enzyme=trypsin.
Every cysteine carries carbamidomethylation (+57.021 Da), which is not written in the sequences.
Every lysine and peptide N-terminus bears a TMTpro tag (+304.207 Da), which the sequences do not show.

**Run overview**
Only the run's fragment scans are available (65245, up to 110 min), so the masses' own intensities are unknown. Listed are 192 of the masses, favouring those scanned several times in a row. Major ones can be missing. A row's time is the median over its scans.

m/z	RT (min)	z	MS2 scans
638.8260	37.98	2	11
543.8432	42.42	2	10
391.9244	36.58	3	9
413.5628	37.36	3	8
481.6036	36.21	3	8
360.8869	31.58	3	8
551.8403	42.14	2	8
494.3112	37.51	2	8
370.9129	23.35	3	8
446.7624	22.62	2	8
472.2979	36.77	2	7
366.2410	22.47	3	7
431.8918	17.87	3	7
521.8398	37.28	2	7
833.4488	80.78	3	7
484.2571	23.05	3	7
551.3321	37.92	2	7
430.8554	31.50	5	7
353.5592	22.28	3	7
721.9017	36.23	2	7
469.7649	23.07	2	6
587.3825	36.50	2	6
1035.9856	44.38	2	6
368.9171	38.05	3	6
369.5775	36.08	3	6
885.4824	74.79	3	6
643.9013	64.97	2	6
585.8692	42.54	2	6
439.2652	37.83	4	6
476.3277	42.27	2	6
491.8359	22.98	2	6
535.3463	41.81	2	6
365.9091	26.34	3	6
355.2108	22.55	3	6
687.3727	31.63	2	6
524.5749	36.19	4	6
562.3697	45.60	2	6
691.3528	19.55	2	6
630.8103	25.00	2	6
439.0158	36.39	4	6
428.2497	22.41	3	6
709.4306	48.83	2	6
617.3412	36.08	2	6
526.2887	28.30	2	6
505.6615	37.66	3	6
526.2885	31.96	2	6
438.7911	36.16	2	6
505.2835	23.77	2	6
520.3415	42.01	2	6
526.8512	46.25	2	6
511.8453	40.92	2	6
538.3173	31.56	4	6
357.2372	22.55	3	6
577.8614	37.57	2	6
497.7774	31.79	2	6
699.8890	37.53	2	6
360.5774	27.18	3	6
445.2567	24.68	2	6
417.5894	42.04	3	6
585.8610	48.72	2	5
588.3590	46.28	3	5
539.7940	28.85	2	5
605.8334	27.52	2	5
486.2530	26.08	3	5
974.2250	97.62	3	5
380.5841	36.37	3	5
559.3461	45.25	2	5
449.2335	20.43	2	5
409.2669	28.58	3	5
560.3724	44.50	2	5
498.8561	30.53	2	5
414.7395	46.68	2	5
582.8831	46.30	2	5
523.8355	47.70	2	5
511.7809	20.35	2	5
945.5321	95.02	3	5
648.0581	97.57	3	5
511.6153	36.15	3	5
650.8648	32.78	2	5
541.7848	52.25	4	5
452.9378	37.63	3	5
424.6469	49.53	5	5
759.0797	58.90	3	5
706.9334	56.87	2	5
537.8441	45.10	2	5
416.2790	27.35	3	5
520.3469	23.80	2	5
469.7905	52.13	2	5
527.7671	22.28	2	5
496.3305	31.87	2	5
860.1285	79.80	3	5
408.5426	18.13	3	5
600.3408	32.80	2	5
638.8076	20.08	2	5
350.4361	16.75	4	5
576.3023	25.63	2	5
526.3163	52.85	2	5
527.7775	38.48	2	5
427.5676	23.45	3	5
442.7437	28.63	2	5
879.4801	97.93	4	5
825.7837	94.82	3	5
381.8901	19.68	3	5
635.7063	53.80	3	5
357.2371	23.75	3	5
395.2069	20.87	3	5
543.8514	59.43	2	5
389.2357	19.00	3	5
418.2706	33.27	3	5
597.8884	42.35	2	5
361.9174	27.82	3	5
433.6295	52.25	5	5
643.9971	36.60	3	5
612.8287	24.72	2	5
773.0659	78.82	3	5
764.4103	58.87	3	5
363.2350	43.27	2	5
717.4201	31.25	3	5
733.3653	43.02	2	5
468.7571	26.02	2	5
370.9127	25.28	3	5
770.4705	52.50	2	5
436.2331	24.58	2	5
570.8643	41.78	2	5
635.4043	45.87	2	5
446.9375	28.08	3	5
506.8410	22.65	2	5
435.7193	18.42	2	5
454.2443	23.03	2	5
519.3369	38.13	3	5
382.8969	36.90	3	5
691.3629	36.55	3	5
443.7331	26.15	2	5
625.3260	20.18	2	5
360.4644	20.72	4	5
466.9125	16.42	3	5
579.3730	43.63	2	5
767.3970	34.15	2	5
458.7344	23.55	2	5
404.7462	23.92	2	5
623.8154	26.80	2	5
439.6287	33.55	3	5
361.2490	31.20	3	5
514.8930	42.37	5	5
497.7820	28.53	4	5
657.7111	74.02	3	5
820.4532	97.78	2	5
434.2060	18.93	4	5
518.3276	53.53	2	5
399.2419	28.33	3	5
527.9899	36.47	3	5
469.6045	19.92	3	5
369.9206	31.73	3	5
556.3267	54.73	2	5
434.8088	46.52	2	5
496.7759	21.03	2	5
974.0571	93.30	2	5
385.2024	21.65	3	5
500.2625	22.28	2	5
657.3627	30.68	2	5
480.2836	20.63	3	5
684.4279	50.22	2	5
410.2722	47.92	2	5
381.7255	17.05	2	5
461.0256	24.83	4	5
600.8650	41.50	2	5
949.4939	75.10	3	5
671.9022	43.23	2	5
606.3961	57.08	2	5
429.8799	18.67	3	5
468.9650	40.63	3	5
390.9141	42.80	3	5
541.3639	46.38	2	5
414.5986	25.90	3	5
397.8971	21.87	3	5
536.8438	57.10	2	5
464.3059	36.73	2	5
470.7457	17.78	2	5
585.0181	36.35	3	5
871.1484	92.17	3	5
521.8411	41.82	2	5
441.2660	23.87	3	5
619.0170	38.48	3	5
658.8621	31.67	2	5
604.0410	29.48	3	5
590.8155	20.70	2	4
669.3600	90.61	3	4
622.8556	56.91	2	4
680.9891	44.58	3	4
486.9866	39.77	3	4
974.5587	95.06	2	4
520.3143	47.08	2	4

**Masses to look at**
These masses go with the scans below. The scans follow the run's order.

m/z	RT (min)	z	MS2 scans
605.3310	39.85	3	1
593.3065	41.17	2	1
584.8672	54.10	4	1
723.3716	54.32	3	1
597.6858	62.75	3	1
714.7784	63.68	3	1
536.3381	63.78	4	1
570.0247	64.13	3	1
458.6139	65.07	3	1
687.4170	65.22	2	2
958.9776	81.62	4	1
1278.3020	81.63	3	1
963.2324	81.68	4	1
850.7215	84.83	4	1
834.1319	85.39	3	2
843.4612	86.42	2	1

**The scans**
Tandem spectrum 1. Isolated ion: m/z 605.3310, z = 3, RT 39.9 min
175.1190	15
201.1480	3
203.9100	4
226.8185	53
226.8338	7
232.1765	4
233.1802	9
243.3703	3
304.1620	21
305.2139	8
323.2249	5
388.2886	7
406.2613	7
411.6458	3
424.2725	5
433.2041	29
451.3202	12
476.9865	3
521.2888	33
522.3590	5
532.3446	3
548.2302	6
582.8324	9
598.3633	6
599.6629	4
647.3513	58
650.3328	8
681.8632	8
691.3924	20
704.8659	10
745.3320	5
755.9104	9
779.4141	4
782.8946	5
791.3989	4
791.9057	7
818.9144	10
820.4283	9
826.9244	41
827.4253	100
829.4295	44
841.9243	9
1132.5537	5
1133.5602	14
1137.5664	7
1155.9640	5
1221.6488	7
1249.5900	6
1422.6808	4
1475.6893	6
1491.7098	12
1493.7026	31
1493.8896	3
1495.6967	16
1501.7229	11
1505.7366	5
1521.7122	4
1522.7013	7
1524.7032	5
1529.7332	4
Peptide call: TN[Deamidated]ELKADEER (0.99)
What each peak is:
175.1190 y1
304.1620 y2
305.2139 intact tag
406.2613 b1
433.2041 y3
521.2888 b2
548.2302 y4
582.8324 y7++
598.3633 b5++
647.3513 y8++
650.3328 b3
691.3924 b7++
704.8659 y9++
755.9104 b8++
820.4283 b9++

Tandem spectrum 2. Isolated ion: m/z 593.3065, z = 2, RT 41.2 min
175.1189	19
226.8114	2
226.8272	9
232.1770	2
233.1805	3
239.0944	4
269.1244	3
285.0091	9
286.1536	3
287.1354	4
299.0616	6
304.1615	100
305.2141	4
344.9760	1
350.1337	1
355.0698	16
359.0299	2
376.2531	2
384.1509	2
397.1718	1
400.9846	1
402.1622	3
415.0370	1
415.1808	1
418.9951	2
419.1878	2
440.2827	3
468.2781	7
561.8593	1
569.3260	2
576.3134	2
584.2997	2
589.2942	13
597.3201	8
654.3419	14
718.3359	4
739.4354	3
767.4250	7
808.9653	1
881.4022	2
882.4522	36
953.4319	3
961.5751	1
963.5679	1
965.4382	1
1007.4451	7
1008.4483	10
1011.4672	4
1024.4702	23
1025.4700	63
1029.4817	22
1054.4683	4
Peptide call: YEGIDER (0.99)
What each peak is:
175.1189 y1
286.1536 y2-H2O
287.1354 y2-NH3
304.1615 y2
305.2141 intact tag
402.1622 y3-NH3
415.1808 internal EGID
419.1878 y3
440.2827 a1
468.2781 b1
569.3260 a2
584.2997 precursor-H2O++
589.2942 y5
597.3201 b2
654.3419 b3
718.3359 y6
739.4354 a4
767.4250 b4
882.4522 b5

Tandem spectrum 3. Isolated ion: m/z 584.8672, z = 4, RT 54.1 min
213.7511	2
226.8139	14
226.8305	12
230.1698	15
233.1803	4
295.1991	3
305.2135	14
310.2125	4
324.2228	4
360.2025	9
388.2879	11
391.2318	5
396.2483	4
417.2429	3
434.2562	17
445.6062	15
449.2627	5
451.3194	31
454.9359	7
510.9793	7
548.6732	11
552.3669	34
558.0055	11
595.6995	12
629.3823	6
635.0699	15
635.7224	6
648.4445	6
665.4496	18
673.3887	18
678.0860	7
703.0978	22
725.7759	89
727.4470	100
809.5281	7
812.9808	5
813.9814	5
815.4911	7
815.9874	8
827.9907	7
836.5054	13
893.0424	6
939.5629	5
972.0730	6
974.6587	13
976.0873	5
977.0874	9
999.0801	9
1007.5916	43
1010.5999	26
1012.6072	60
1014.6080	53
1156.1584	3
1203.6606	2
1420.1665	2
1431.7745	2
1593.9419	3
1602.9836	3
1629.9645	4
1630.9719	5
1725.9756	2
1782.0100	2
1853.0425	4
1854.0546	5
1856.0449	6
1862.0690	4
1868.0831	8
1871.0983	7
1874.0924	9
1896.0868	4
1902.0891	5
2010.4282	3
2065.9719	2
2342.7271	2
Peptide call: EERPNKPVLITK (0.99)
What each peak is:
305.2135 intact tag
310.2125 internal PVL
324.2228 y3-H2O++
360.2025 b3++
434.2562 b1
451.3194 y1
454.9359 b6+++
552.3669 y2
558.0055 b9+++
595.6995 b10+++
629.3823 b11+++
635.0699 y11+++
665.4496 y3
673.3887 b6-NH3++
809.5281 y9++
827.9907 b9-NH3++
836.5054 b9++
893.0424 b10++
974.6587 y6

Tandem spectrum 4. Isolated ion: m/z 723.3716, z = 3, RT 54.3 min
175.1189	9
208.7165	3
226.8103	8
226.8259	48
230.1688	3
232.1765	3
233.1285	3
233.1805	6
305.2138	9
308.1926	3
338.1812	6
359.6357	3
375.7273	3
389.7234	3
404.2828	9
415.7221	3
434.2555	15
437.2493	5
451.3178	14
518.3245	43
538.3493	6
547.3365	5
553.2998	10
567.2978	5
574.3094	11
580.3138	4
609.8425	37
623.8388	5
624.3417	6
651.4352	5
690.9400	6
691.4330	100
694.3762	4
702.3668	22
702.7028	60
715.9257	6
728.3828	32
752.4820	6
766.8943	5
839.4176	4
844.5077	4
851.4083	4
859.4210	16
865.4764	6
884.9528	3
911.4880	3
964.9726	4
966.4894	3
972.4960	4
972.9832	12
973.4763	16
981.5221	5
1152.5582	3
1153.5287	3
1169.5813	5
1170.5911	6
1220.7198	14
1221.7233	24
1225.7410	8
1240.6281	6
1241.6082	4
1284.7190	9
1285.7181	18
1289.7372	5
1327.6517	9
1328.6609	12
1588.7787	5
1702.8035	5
Peptide call: unassigned

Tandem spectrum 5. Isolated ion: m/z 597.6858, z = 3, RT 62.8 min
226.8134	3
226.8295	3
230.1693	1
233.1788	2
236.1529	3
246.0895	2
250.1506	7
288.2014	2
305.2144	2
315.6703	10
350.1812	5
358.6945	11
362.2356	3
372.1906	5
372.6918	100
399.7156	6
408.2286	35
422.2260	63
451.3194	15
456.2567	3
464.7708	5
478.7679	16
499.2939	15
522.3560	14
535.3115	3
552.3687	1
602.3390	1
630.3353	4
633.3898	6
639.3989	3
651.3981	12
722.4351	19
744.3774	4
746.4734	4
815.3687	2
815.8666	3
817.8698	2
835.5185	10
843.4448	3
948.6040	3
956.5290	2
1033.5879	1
Peptide call: GHMNVLLAEAK (0.99)
What each peak is:
246.0895 internal MN
250.1506 b2++
305.2144 intact tag
315.6703 b3++
362.2356 b1
372.6918 b4++
422.2260 b5++
451.3194 y1
478.7679 b6++
499.2939 b2
522.3560 y2
535.3115 b7++
602.3390 a3
630.3353 b3
633.3898 y3-H2O
651.3981 y3
722.4351 y4
744.3774 b4
835.5185 y5
843.4448 b5
948.6040 y6
956.5290 b6

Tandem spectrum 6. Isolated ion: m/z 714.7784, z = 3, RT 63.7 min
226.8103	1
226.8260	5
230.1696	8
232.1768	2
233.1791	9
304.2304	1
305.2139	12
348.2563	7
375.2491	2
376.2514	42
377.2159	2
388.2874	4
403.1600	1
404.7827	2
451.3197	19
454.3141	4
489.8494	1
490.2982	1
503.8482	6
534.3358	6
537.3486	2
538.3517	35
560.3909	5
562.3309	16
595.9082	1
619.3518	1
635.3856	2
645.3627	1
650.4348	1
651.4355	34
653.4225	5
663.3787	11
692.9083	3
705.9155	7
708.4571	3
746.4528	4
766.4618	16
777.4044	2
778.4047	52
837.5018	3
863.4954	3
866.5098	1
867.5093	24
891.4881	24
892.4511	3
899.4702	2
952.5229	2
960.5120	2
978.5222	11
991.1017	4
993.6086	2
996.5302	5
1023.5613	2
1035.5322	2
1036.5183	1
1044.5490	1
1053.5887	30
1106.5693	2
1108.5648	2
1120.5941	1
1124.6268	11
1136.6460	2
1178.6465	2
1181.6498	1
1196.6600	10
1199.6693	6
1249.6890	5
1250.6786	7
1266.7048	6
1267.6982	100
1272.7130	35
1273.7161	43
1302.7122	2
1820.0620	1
Peptide call: KAVVLADEGISK (0.99)
What each peak is:
305.2139 intact tag
404.7827 b2++
451.3197 y1
454.3141 b3++
503.8482 b4++
538.3517 y2
560.3909 b5++
595.9082 b6++
651.4355 y3
653.4225 b7++
708.4571 y4
746.4528 b9++
837.5018 y5
952.5229 y6
1023.5613 y7
1136.6460 y8
Another precursor seems to contribute: AWTDISK/2 at m/z 714.92, with b2 562.3309, b3 663.3787, y4 766.4618, b4 778.4047, y5 867.5093, b5 891.4881, b6 978.5222, y6 1053.5887

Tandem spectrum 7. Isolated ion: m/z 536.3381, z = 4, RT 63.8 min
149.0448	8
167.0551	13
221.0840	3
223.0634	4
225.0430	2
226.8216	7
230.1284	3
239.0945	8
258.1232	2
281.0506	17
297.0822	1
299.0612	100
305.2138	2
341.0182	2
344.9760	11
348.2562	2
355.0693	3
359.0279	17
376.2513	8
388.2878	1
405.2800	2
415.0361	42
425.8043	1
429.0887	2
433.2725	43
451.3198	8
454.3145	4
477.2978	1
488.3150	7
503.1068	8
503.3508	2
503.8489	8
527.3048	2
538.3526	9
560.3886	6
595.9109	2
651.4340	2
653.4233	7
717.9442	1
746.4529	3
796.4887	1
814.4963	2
Same neutral mass as scan 6, in a different charge state and at about the same time. The peaks in common include scan 6's b4++, b5++, b6++, b7++, b9++, y1, y2 and y3.
Peptide call: KAVVLADEGISK (0.90)
What each peak is:
305.2138 intact tag
451.3198 y1
454.3145 b3++
503.8489 b4++
538.3526 y2
560.3886 b5++
595.9109 b6++
651.4340 y3
653.4233 b7++
717.9442 b8++
746.4529 b9++

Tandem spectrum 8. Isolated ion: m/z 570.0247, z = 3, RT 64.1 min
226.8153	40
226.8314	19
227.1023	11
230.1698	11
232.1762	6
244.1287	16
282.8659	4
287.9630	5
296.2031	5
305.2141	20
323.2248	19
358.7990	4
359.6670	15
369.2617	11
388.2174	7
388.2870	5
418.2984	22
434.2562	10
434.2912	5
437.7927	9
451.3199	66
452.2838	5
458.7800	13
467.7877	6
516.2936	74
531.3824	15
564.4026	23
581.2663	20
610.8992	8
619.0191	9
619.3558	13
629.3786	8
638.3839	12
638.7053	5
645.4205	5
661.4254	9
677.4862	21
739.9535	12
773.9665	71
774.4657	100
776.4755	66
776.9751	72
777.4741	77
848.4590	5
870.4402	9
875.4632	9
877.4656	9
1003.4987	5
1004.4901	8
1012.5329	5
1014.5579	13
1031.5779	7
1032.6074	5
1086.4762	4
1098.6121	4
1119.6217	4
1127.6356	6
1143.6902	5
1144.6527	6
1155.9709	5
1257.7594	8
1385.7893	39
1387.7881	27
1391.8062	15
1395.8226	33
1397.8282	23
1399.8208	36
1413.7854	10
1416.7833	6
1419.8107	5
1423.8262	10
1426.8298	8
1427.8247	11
Peptide call: LINRDDLIK (0.75); or IINRDDLIK (0.20)
What each peak is (top candidate):
305.2141 intact tag
418.2984 b1
434.2912 y1-NH3
451.3199 y1
458.7800 b5++
516.2936 b6++
531.3824 b2
564.4026 y2
629.3786 b8++
645.4205 b3
677.4862 y3
1014.5579 b6-NH3
1031.5779 b6
1127.6356 b7-NH3
1144.6527 b7
1257.7594 b8

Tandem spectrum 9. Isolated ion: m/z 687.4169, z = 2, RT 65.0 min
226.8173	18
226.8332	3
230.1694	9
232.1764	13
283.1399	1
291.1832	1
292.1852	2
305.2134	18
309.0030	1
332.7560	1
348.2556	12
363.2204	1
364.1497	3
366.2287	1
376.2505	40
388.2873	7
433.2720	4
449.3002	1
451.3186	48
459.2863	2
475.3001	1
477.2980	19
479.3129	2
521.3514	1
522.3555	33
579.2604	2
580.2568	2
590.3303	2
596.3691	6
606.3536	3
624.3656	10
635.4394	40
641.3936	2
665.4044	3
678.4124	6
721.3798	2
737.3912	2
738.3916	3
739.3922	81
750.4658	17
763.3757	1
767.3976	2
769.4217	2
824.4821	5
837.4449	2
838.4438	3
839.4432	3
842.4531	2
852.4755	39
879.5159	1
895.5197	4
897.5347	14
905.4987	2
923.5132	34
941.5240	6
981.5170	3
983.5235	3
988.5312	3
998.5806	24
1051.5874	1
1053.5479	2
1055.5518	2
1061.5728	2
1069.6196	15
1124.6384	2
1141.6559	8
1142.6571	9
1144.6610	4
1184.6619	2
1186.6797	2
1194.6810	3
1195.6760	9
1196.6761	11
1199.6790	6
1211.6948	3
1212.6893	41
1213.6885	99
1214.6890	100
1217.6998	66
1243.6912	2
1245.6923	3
Peptide call: ATFDLAK (0.99)
What each peak is:
305.2134 intact tag
348.2556 a1
364.1497 internal TFD
376.2505 b1
449.3002 a2
451.3186 y1
459.2863 b2-H2O
477.2980 b2
522.3555 y2
596.3691 a3
606.3536 b3-H2O
624.3656 b3
635.4394 y3
678.4124 precursor-H2O++
721.3798 b4-H2O
739.3922 b4
750.4658 y4
824.4821 a5
852.4755 b5
879.5159 y5-H2O
895.5197 a6
897.5347 y5
905.4987 b6-H2O
923.5132 b6
998.5806 y6

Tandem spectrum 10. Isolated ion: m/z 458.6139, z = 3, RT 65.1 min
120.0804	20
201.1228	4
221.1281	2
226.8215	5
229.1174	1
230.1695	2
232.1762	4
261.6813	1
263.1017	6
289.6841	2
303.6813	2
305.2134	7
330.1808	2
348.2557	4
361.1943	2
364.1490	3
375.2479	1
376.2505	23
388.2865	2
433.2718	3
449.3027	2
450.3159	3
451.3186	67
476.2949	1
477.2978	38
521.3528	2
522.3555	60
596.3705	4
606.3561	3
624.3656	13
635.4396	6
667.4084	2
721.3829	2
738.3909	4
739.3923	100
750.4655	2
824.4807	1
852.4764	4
The same neutral mass as scan 9, in a different charge state and at about the same time. The peaks in common include that scan's b2, b3, b4, b5, y1, y2, y3 and y4.
Peptide call: ATFDLAK (0.99)
What each peak is:
120.0804 Imm-F
201.1228 internal DL-CO
229.1174 internal DL
261.6813 y2++
263.1017 internal FD
305.2134 intact tag
348.2557 a1
364.1490 internal TFD
376.2505 b1
449.3027 a2
451.3186 y1
477.2978 b2
522.3555 y2
596.3705 a3
606.3561 b3-H2O
624.3656 b3
635.4396 y3
721.3829 b4-H2O
739.3923 b4
750.4655 y4
824.4807 a5
852.4764 b5

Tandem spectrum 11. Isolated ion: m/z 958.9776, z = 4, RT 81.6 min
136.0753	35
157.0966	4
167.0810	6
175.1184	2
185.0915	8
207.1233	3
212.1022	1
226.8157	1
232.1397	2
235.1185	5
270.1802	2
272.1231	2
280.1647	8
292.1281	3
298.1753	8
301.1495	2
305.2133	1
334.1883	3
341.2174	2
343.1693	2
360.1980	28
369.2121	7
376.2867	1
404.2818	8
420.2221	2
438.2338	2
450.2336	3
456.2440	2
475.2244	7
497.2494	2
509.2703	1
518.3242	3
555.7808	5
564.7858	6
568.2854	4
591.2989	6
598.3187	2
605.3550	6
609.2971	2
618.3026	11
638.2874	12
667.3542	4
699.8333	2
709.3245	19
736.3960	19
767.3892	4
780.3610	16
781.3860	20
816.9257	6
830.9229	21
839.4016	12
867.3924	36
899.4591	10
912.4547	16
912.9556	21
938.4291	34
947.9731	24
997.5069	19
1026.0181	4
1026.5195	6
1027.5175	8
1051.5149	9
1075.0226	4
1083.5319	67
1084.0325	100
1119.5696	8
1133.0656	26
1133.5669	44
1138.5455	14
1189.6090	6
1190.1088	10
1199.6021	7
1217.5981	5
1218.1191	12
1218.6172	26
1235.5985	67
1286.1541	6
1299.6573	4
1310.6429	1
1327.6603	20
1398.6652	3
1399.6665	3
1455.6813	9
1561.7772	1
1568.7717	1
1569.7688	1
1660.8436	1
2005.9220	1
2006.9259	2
Peptide call: VNSMYQTAQPHVYAVGDVIGYPSLASAAYDQGR (0.99)
What each peak is:
136.0753 Imm-Y
157.0966 internal VG
167.0810 internal PS-H2O
175.1184 y1
185.0915 internal PS
207.1233 internal PH-CO
232.1397 y2
235.1185 internal PH
270.1802 internal VIG
272.1231 internal VGD
280.1647 internal PSL-H2O
292.1281 internal YQ
298.1753 internal PSL
301.1495 internal QTA
305.2133 intact tag
334.1883 internal PHV
343.1693 y3-NH3
360.1980 y3
369.2121 internal PSLA
376.2867 a1
404.2818 b1
456.2440 internal PSLAS
475.2244 y4
497.2494 internal PHVY
518.3242 b2
568.2854 internal PHVYA
605.3550 b3
609.2971 y12-H2O++
618.3026 y12++
638.2874 y5
667.3542 internal PHVYAV
699.8333 y13++
709.3245 y6
736.3960 b4
780.3610 y7
781.3860 b11++
830.9229 b12++
867.3924 y8
899.4591 b5
912.4547 b13++
912.9556 b13++ isotope
938.4291 y9
947.9731 b14++
997.5069 b15++
1026.0181 b16++
1026.5195 b16++ isotope
1027.5175 b6
1051.5149 y10
1075.0226 b17-NH3++
1083.5319 b17++
1084.0325 b17++ isotope
1133.0656 b18++
1133.5669 b18++ isotope
1138.5455 y11
1189.6090 b19++
1190.1088 b19++ isotope
1199.6021 b8
1217.5981 y12-H2O
1218.1191 b20++
1218.6172 b20++ isotope
1235.5985 y12
1299.6573 b21++
1310.6429 b9-NH3
1327.6603 b9
1398.6652 y13
1399.6665 y13 isotope
1455.6813 y14
1561.7772 b11
1568.7717 y15
1569.7688 y15 isotope
1660.8436 b12

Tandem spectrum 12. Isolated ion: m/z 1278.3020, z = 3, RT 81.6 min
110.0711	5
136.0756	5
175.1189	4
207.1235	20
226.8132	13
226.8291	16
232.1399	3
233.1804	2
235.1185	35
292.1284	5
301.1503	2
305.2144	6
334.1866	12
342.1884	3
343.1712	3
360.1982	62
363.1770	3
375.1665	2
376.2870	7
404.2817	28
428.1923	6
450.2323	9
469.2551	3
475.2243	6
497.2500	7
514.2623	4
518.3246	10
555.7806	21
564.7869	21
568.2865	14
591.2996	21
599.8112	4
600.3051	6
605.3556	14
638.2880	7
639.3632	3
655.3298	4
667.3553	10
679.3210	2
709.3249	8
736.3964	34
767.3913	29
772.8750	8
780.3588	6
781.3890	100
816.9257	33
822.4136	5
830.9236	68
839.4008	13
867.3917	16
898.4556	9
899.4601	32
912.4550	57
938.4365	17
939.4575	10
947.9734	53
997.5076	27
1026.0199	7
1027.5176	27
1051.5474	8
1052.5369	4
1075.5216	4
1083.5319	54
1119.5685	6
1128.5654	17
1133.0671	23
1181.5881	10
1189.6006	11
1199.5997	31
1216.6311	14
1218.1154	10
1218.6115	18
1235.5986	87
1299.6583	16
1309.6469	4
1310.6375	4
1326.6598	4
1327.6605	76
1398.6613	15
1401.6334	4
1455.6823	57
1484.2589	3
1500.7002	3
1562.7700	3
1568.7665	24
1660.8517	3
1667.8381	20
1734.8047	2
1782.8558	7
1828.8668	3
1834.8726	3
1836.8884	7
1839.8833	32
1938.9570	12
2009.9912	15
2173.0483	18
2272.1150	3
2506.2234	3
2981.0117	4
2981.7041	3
Same neutral mass as scan 11, in a different charge state and at about the same time. Recurring here: that scan's y6, y7, y8, y9, y12, y13, y14 and y15.
Peptide call: VNSMYQTAQPHVYAVGDVIGYPSLASAAYDQGR (0.99)
What each peak is:
110.0711 Imm-H
136.0756 Imm-Y
175.1189 y1
207.1235 internal PH-CO
232.1399 y2
235.1185 internal PH
292.1284 internal YQ
301.1503 internal QTA
305.2144 intact tag
334.1866 internal PHV
342.1884 y3-H2O
343.1712 y3-NH3
360.1982 y3
363.1770 internal QPH
376.2870 a1
404.2817 b1
475.2243 y4
497.2500 internal PHVY
518.3246 b2
568.2865 internal PHVYA
605.3556 b3
638.2880 y5
667.3553 internal PHVYAV
709.3249 y6
736.3964 b4
772.8750 b11-NH3++
780.3588 y7
781.3890 b11++
822.4136 b12-NH3++
830.9236 b12++
867.3917 y8
899.4601 b5
912.4550 b13++
938.4365 y9
939.4575 b14-NH3++
947.9734 b14++
997.5076 b15++
1026.0199 b16++
1027.5176 b6
1083.5319 b17++
1128.5654 b7
1133.0671 b18++
1181.5881 b8-H2O
1189.6006 b19++
1199.5997 b8
1218.1154 b20++
1218.6115 b20++ isotope
1235.5986 y12
1299.6583 b21++
1309.6469 b9-H2O
1310.6375 b9-NH3
1327.6605 b9
1398.6613 y13
1455.6823 y14
1568.7665 y15
1660.8517 b12
1667.8381 y16
1782.8558 y17
1839.8833 y18
1938.9570 y19
2009.9912 y20
2173.0483 y21
2272.1150 y22
2506.2234 y24

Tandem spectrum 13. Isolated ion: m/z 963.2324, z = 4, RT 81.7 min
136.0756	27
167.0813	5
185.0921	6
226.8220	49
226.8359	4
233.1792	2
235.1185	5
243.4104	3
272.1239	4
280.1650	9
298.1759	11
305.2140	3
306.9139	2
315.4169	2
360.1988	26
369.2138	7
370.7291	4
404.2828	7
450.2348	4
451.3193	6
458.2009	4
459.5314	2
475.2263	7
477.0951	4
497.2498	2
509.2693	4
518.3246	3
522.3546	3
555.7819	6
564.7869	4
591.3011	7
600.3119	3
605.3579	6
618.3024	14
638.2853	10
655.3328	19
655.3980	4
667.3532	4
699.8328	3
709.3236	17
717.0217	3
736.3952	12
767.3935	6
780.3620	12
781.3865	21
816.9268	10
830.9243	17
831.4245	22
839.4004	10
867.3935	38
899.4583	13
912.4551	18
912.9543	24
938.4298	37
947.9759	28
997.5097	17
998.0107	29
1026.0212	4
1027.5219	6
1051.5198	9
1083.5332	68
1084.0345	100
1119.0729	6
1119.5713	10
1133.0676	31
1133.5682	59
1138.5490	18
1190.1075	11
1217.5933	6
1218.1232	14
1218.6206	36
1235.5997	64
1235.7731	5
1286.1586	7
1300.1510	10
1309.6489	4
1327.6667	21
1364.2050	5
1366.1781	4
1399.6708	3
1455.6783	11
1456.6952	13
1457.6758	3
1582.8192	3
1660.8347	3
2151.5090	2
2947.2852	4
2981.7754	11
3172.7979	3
Peptide call: VNSMYQTAQPHVYAVGDVIGYP[Oxidation]SLASAAYDQGR selected as M+1 (0.90)
What each peak is:
136.0756 Imm-Y
235.1185 internal PH
272.1239 internal VGD
305.2140 intact tag
360.1988 y3
404.2828 b1
458.2009 y4-NH3
475.2263 y4
497.2498 internal PHVY
518.3246 b2
605.3579 b3
638.2853 y5
667.3532 internal PHVYAV
709.3236 y6
736.3952 b4
780.3620 y7
781.3865 b11++
830.9243 b12++
831.4245 b12++ isotope
867.3935 y8
899.4583 b5
912.4551 b13++
912.9543 b13++ isotope
938.4298 y9
947.9759 b14++
997.5097 b15++
998.0107 b15++ isotope
1026.0212 b16++
1027.5219 b6
1051.5198 y10
1083.5332 b17++
1084.0345 b17++ isotope
1133.0676 b18++
1133.5682 b18++ isotope
1138.5490 y11
1218.1232 b20++
1218.6206 b20++ isotope
1309.6489 b9-H2O
1327.6667 b9
1660.8347 b12

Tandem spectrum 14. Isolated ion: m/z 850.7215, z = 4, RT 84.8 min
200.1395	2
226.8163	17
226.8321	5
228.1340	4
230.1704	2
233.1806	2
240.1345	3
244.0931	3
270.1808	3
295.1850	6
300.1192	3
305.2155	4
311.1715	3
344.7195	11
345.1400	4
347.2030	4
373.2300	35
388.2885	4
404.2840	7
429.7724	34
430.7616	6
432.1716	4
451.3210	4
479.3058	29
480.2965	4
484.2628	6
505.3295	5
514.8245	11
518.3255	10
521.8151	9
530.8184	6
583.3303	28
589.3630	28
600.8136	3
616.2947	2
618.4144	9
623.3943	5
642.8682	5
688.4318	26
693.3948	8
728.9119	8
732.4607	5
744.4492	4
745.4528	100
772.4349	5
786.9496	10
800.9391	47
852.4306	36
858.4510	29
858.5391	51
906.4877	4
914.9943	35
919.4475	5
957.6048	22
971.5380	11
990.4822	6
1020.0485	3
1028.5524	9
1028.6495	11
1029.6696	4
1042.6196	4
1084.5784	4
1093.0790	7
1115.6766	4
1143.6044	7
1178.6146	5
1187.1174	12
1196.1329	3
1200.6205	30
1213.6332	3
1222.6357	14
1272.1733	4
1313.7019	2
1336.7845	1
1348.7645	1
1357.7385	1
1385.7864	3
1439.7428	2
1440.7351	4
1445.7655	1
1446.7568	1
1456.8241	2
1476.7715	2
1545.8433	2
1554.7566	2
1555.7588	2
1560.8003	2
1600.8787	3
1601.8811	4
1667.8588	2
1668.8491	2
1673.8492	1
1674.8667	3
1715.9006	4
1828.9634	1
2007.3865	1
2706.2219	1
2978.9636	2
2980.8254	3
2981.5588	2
Peptide call: VNAVGLVASTENLINGSATKPGDVHTAR (0.90)
What each peak is:
200.1395 internal NL-CO
228.1340 internal NL
244.0931 internal EN
270.1808 internal VGL
305.2155 intact tag
345.1400 internal TEN
347.2030 y3
404.2840 b1
432.1716 internal STEN
484.2628 y4
518.3255 b2
583.3303 y5
589.3630 b3
642.8682 y9++
688.4318 b4
693.3948 y10++
728.9119 y11++
745.4528 b5
772.4349 y12++
800.9391 y13++
852.4306 y8
858.5391 b6
957.6048 b7
1028.6495 b8
1115.6766 b9
1213.6332 y21-NH3++
1385.7864 y10
1456.8241 y11
1600.8787 y13
1601.8811 y13 isotope

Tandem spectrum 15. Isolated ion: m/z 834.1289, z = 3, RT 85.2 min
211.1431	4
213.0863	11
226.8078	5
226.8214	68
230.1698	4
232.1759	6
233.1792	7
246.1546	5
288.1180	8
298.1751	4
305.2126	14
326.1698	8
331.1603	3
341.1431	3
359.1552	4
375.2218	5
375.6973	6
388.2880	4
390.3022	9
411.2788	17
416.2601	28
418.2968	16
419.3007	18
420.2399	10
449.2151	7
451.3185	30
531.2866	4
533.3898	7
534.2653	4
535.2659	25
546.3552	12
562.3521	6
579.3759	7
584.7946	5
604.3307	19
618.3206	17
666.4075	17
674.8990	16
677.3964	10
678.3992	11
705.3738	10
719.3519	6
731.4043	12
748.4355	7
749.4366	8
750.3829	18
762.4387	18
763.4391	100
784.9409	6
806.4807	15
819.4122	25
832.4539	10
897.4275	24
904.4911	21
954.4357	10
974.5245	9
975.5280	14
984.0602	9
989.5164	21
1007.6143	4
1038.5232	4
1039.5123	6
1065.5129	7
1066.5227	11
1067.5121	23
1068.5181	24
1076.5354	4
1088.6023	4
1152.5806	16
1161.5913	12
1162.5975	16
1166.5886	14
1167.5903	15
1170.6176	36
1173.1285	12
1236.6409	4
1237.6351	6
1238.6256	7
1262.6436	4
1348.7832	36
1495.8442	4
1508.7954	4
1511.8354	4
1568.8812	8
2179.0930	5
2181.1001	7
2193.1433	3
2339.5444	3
Peptide call: DDLGNLGYPLMADLTKR (0.99)
What each peak is:
305.2126 intact tag
411.2788 y4++
420.2399 b1
535.2659 b2
674.8990 y9++
705.3738 b4
784.9409 y11++
819.4122 b5
989.5164 b7
1007.6143 y6
1152.5806 b8
1348.7832 y9
1568.8812 y11

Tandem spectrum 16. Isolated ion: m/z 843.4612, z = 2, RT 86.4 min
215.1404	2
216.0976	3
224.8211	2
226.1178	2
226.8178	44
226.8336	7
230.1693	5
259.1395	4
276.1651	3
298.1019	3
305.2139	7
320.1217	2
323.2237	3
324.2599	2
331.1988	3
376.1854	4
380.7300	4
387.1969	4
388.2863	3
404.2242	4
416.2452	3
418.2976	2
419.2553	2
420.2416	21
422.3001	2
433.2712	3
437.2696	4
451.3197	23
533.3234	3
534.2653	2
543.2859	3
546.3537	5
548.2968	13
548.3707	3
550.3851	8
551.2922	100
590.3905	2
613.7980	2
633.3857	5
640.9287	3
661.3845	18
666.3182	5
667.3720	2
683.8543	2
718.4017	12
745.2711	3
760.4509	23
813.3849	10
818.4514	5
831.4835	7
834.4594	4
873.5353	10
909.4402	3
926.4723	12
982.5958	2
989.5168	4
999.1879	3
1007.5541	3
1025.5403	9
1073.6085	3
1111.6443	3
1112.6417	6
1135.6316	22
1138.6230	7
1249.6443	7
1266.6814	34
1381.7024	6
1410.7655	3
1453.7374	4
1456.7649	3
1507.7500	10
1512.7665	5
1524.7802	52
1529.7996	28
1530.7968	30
Peptide call: DQLVLFDFGATR (0.99)
What each peak is:
259.1395 y2-NH3
276.1651 y2
305.2139 intact tag
320.1217 internal DFG
376.1854 internal LFD
387.1969 y4-NH3
404.2242 y4
420.2416 b1
534.2653 y5-NH3
548.2968 b2
551.2922 y5
633.3857 a3
661.3845 b3
666.3182 y6
760.4509 b4
813.3849 y7
834.4594 precursor-H2O++
873.5353 b5
909.4402 y8-NH3
926.4723 y8
1025.5403 y9
1135.6316 b7
1138.6230 y10
1249.6443 y11-NH3
1266.6814 y11
1410.7655 b10

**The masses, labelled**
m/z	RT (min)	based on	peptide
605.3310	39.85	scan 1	TN[Deamidated]ELKADEER
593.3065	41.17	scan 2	YEGIDER
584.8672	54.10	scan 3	EERPNKPVLITK
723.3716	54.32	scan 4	unknown
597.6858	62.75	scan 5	GHMNVLLAEAK
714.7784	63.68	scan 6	KAVVLADEGISK
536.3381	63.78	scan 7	KAVVLADEGISK
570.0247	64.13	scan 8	LINRDDLIK (I or L uncertain)
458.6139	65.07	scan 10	ATFDLAK
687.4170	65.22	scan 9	ATFDLAK
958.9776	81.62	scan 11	VNSMYQTAQPHVYAVGDVIGYPSLASAAYDQGR
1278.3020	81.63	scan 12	VNSMYQTAQPHVYAVGDVIGYPSLASAAYDQGR
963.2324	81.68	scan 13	VNSMYQTAQPHVYAVGDVIGYP[Oxidation]SLASAAYDQGR selected as M+1
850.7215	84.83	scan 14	VNAVGLVASTENLINGSATKPGDVHTAR
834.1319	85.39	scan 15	DDLGNLGYPLMADLTKR
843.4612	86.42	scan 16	DQLVLFDFGATR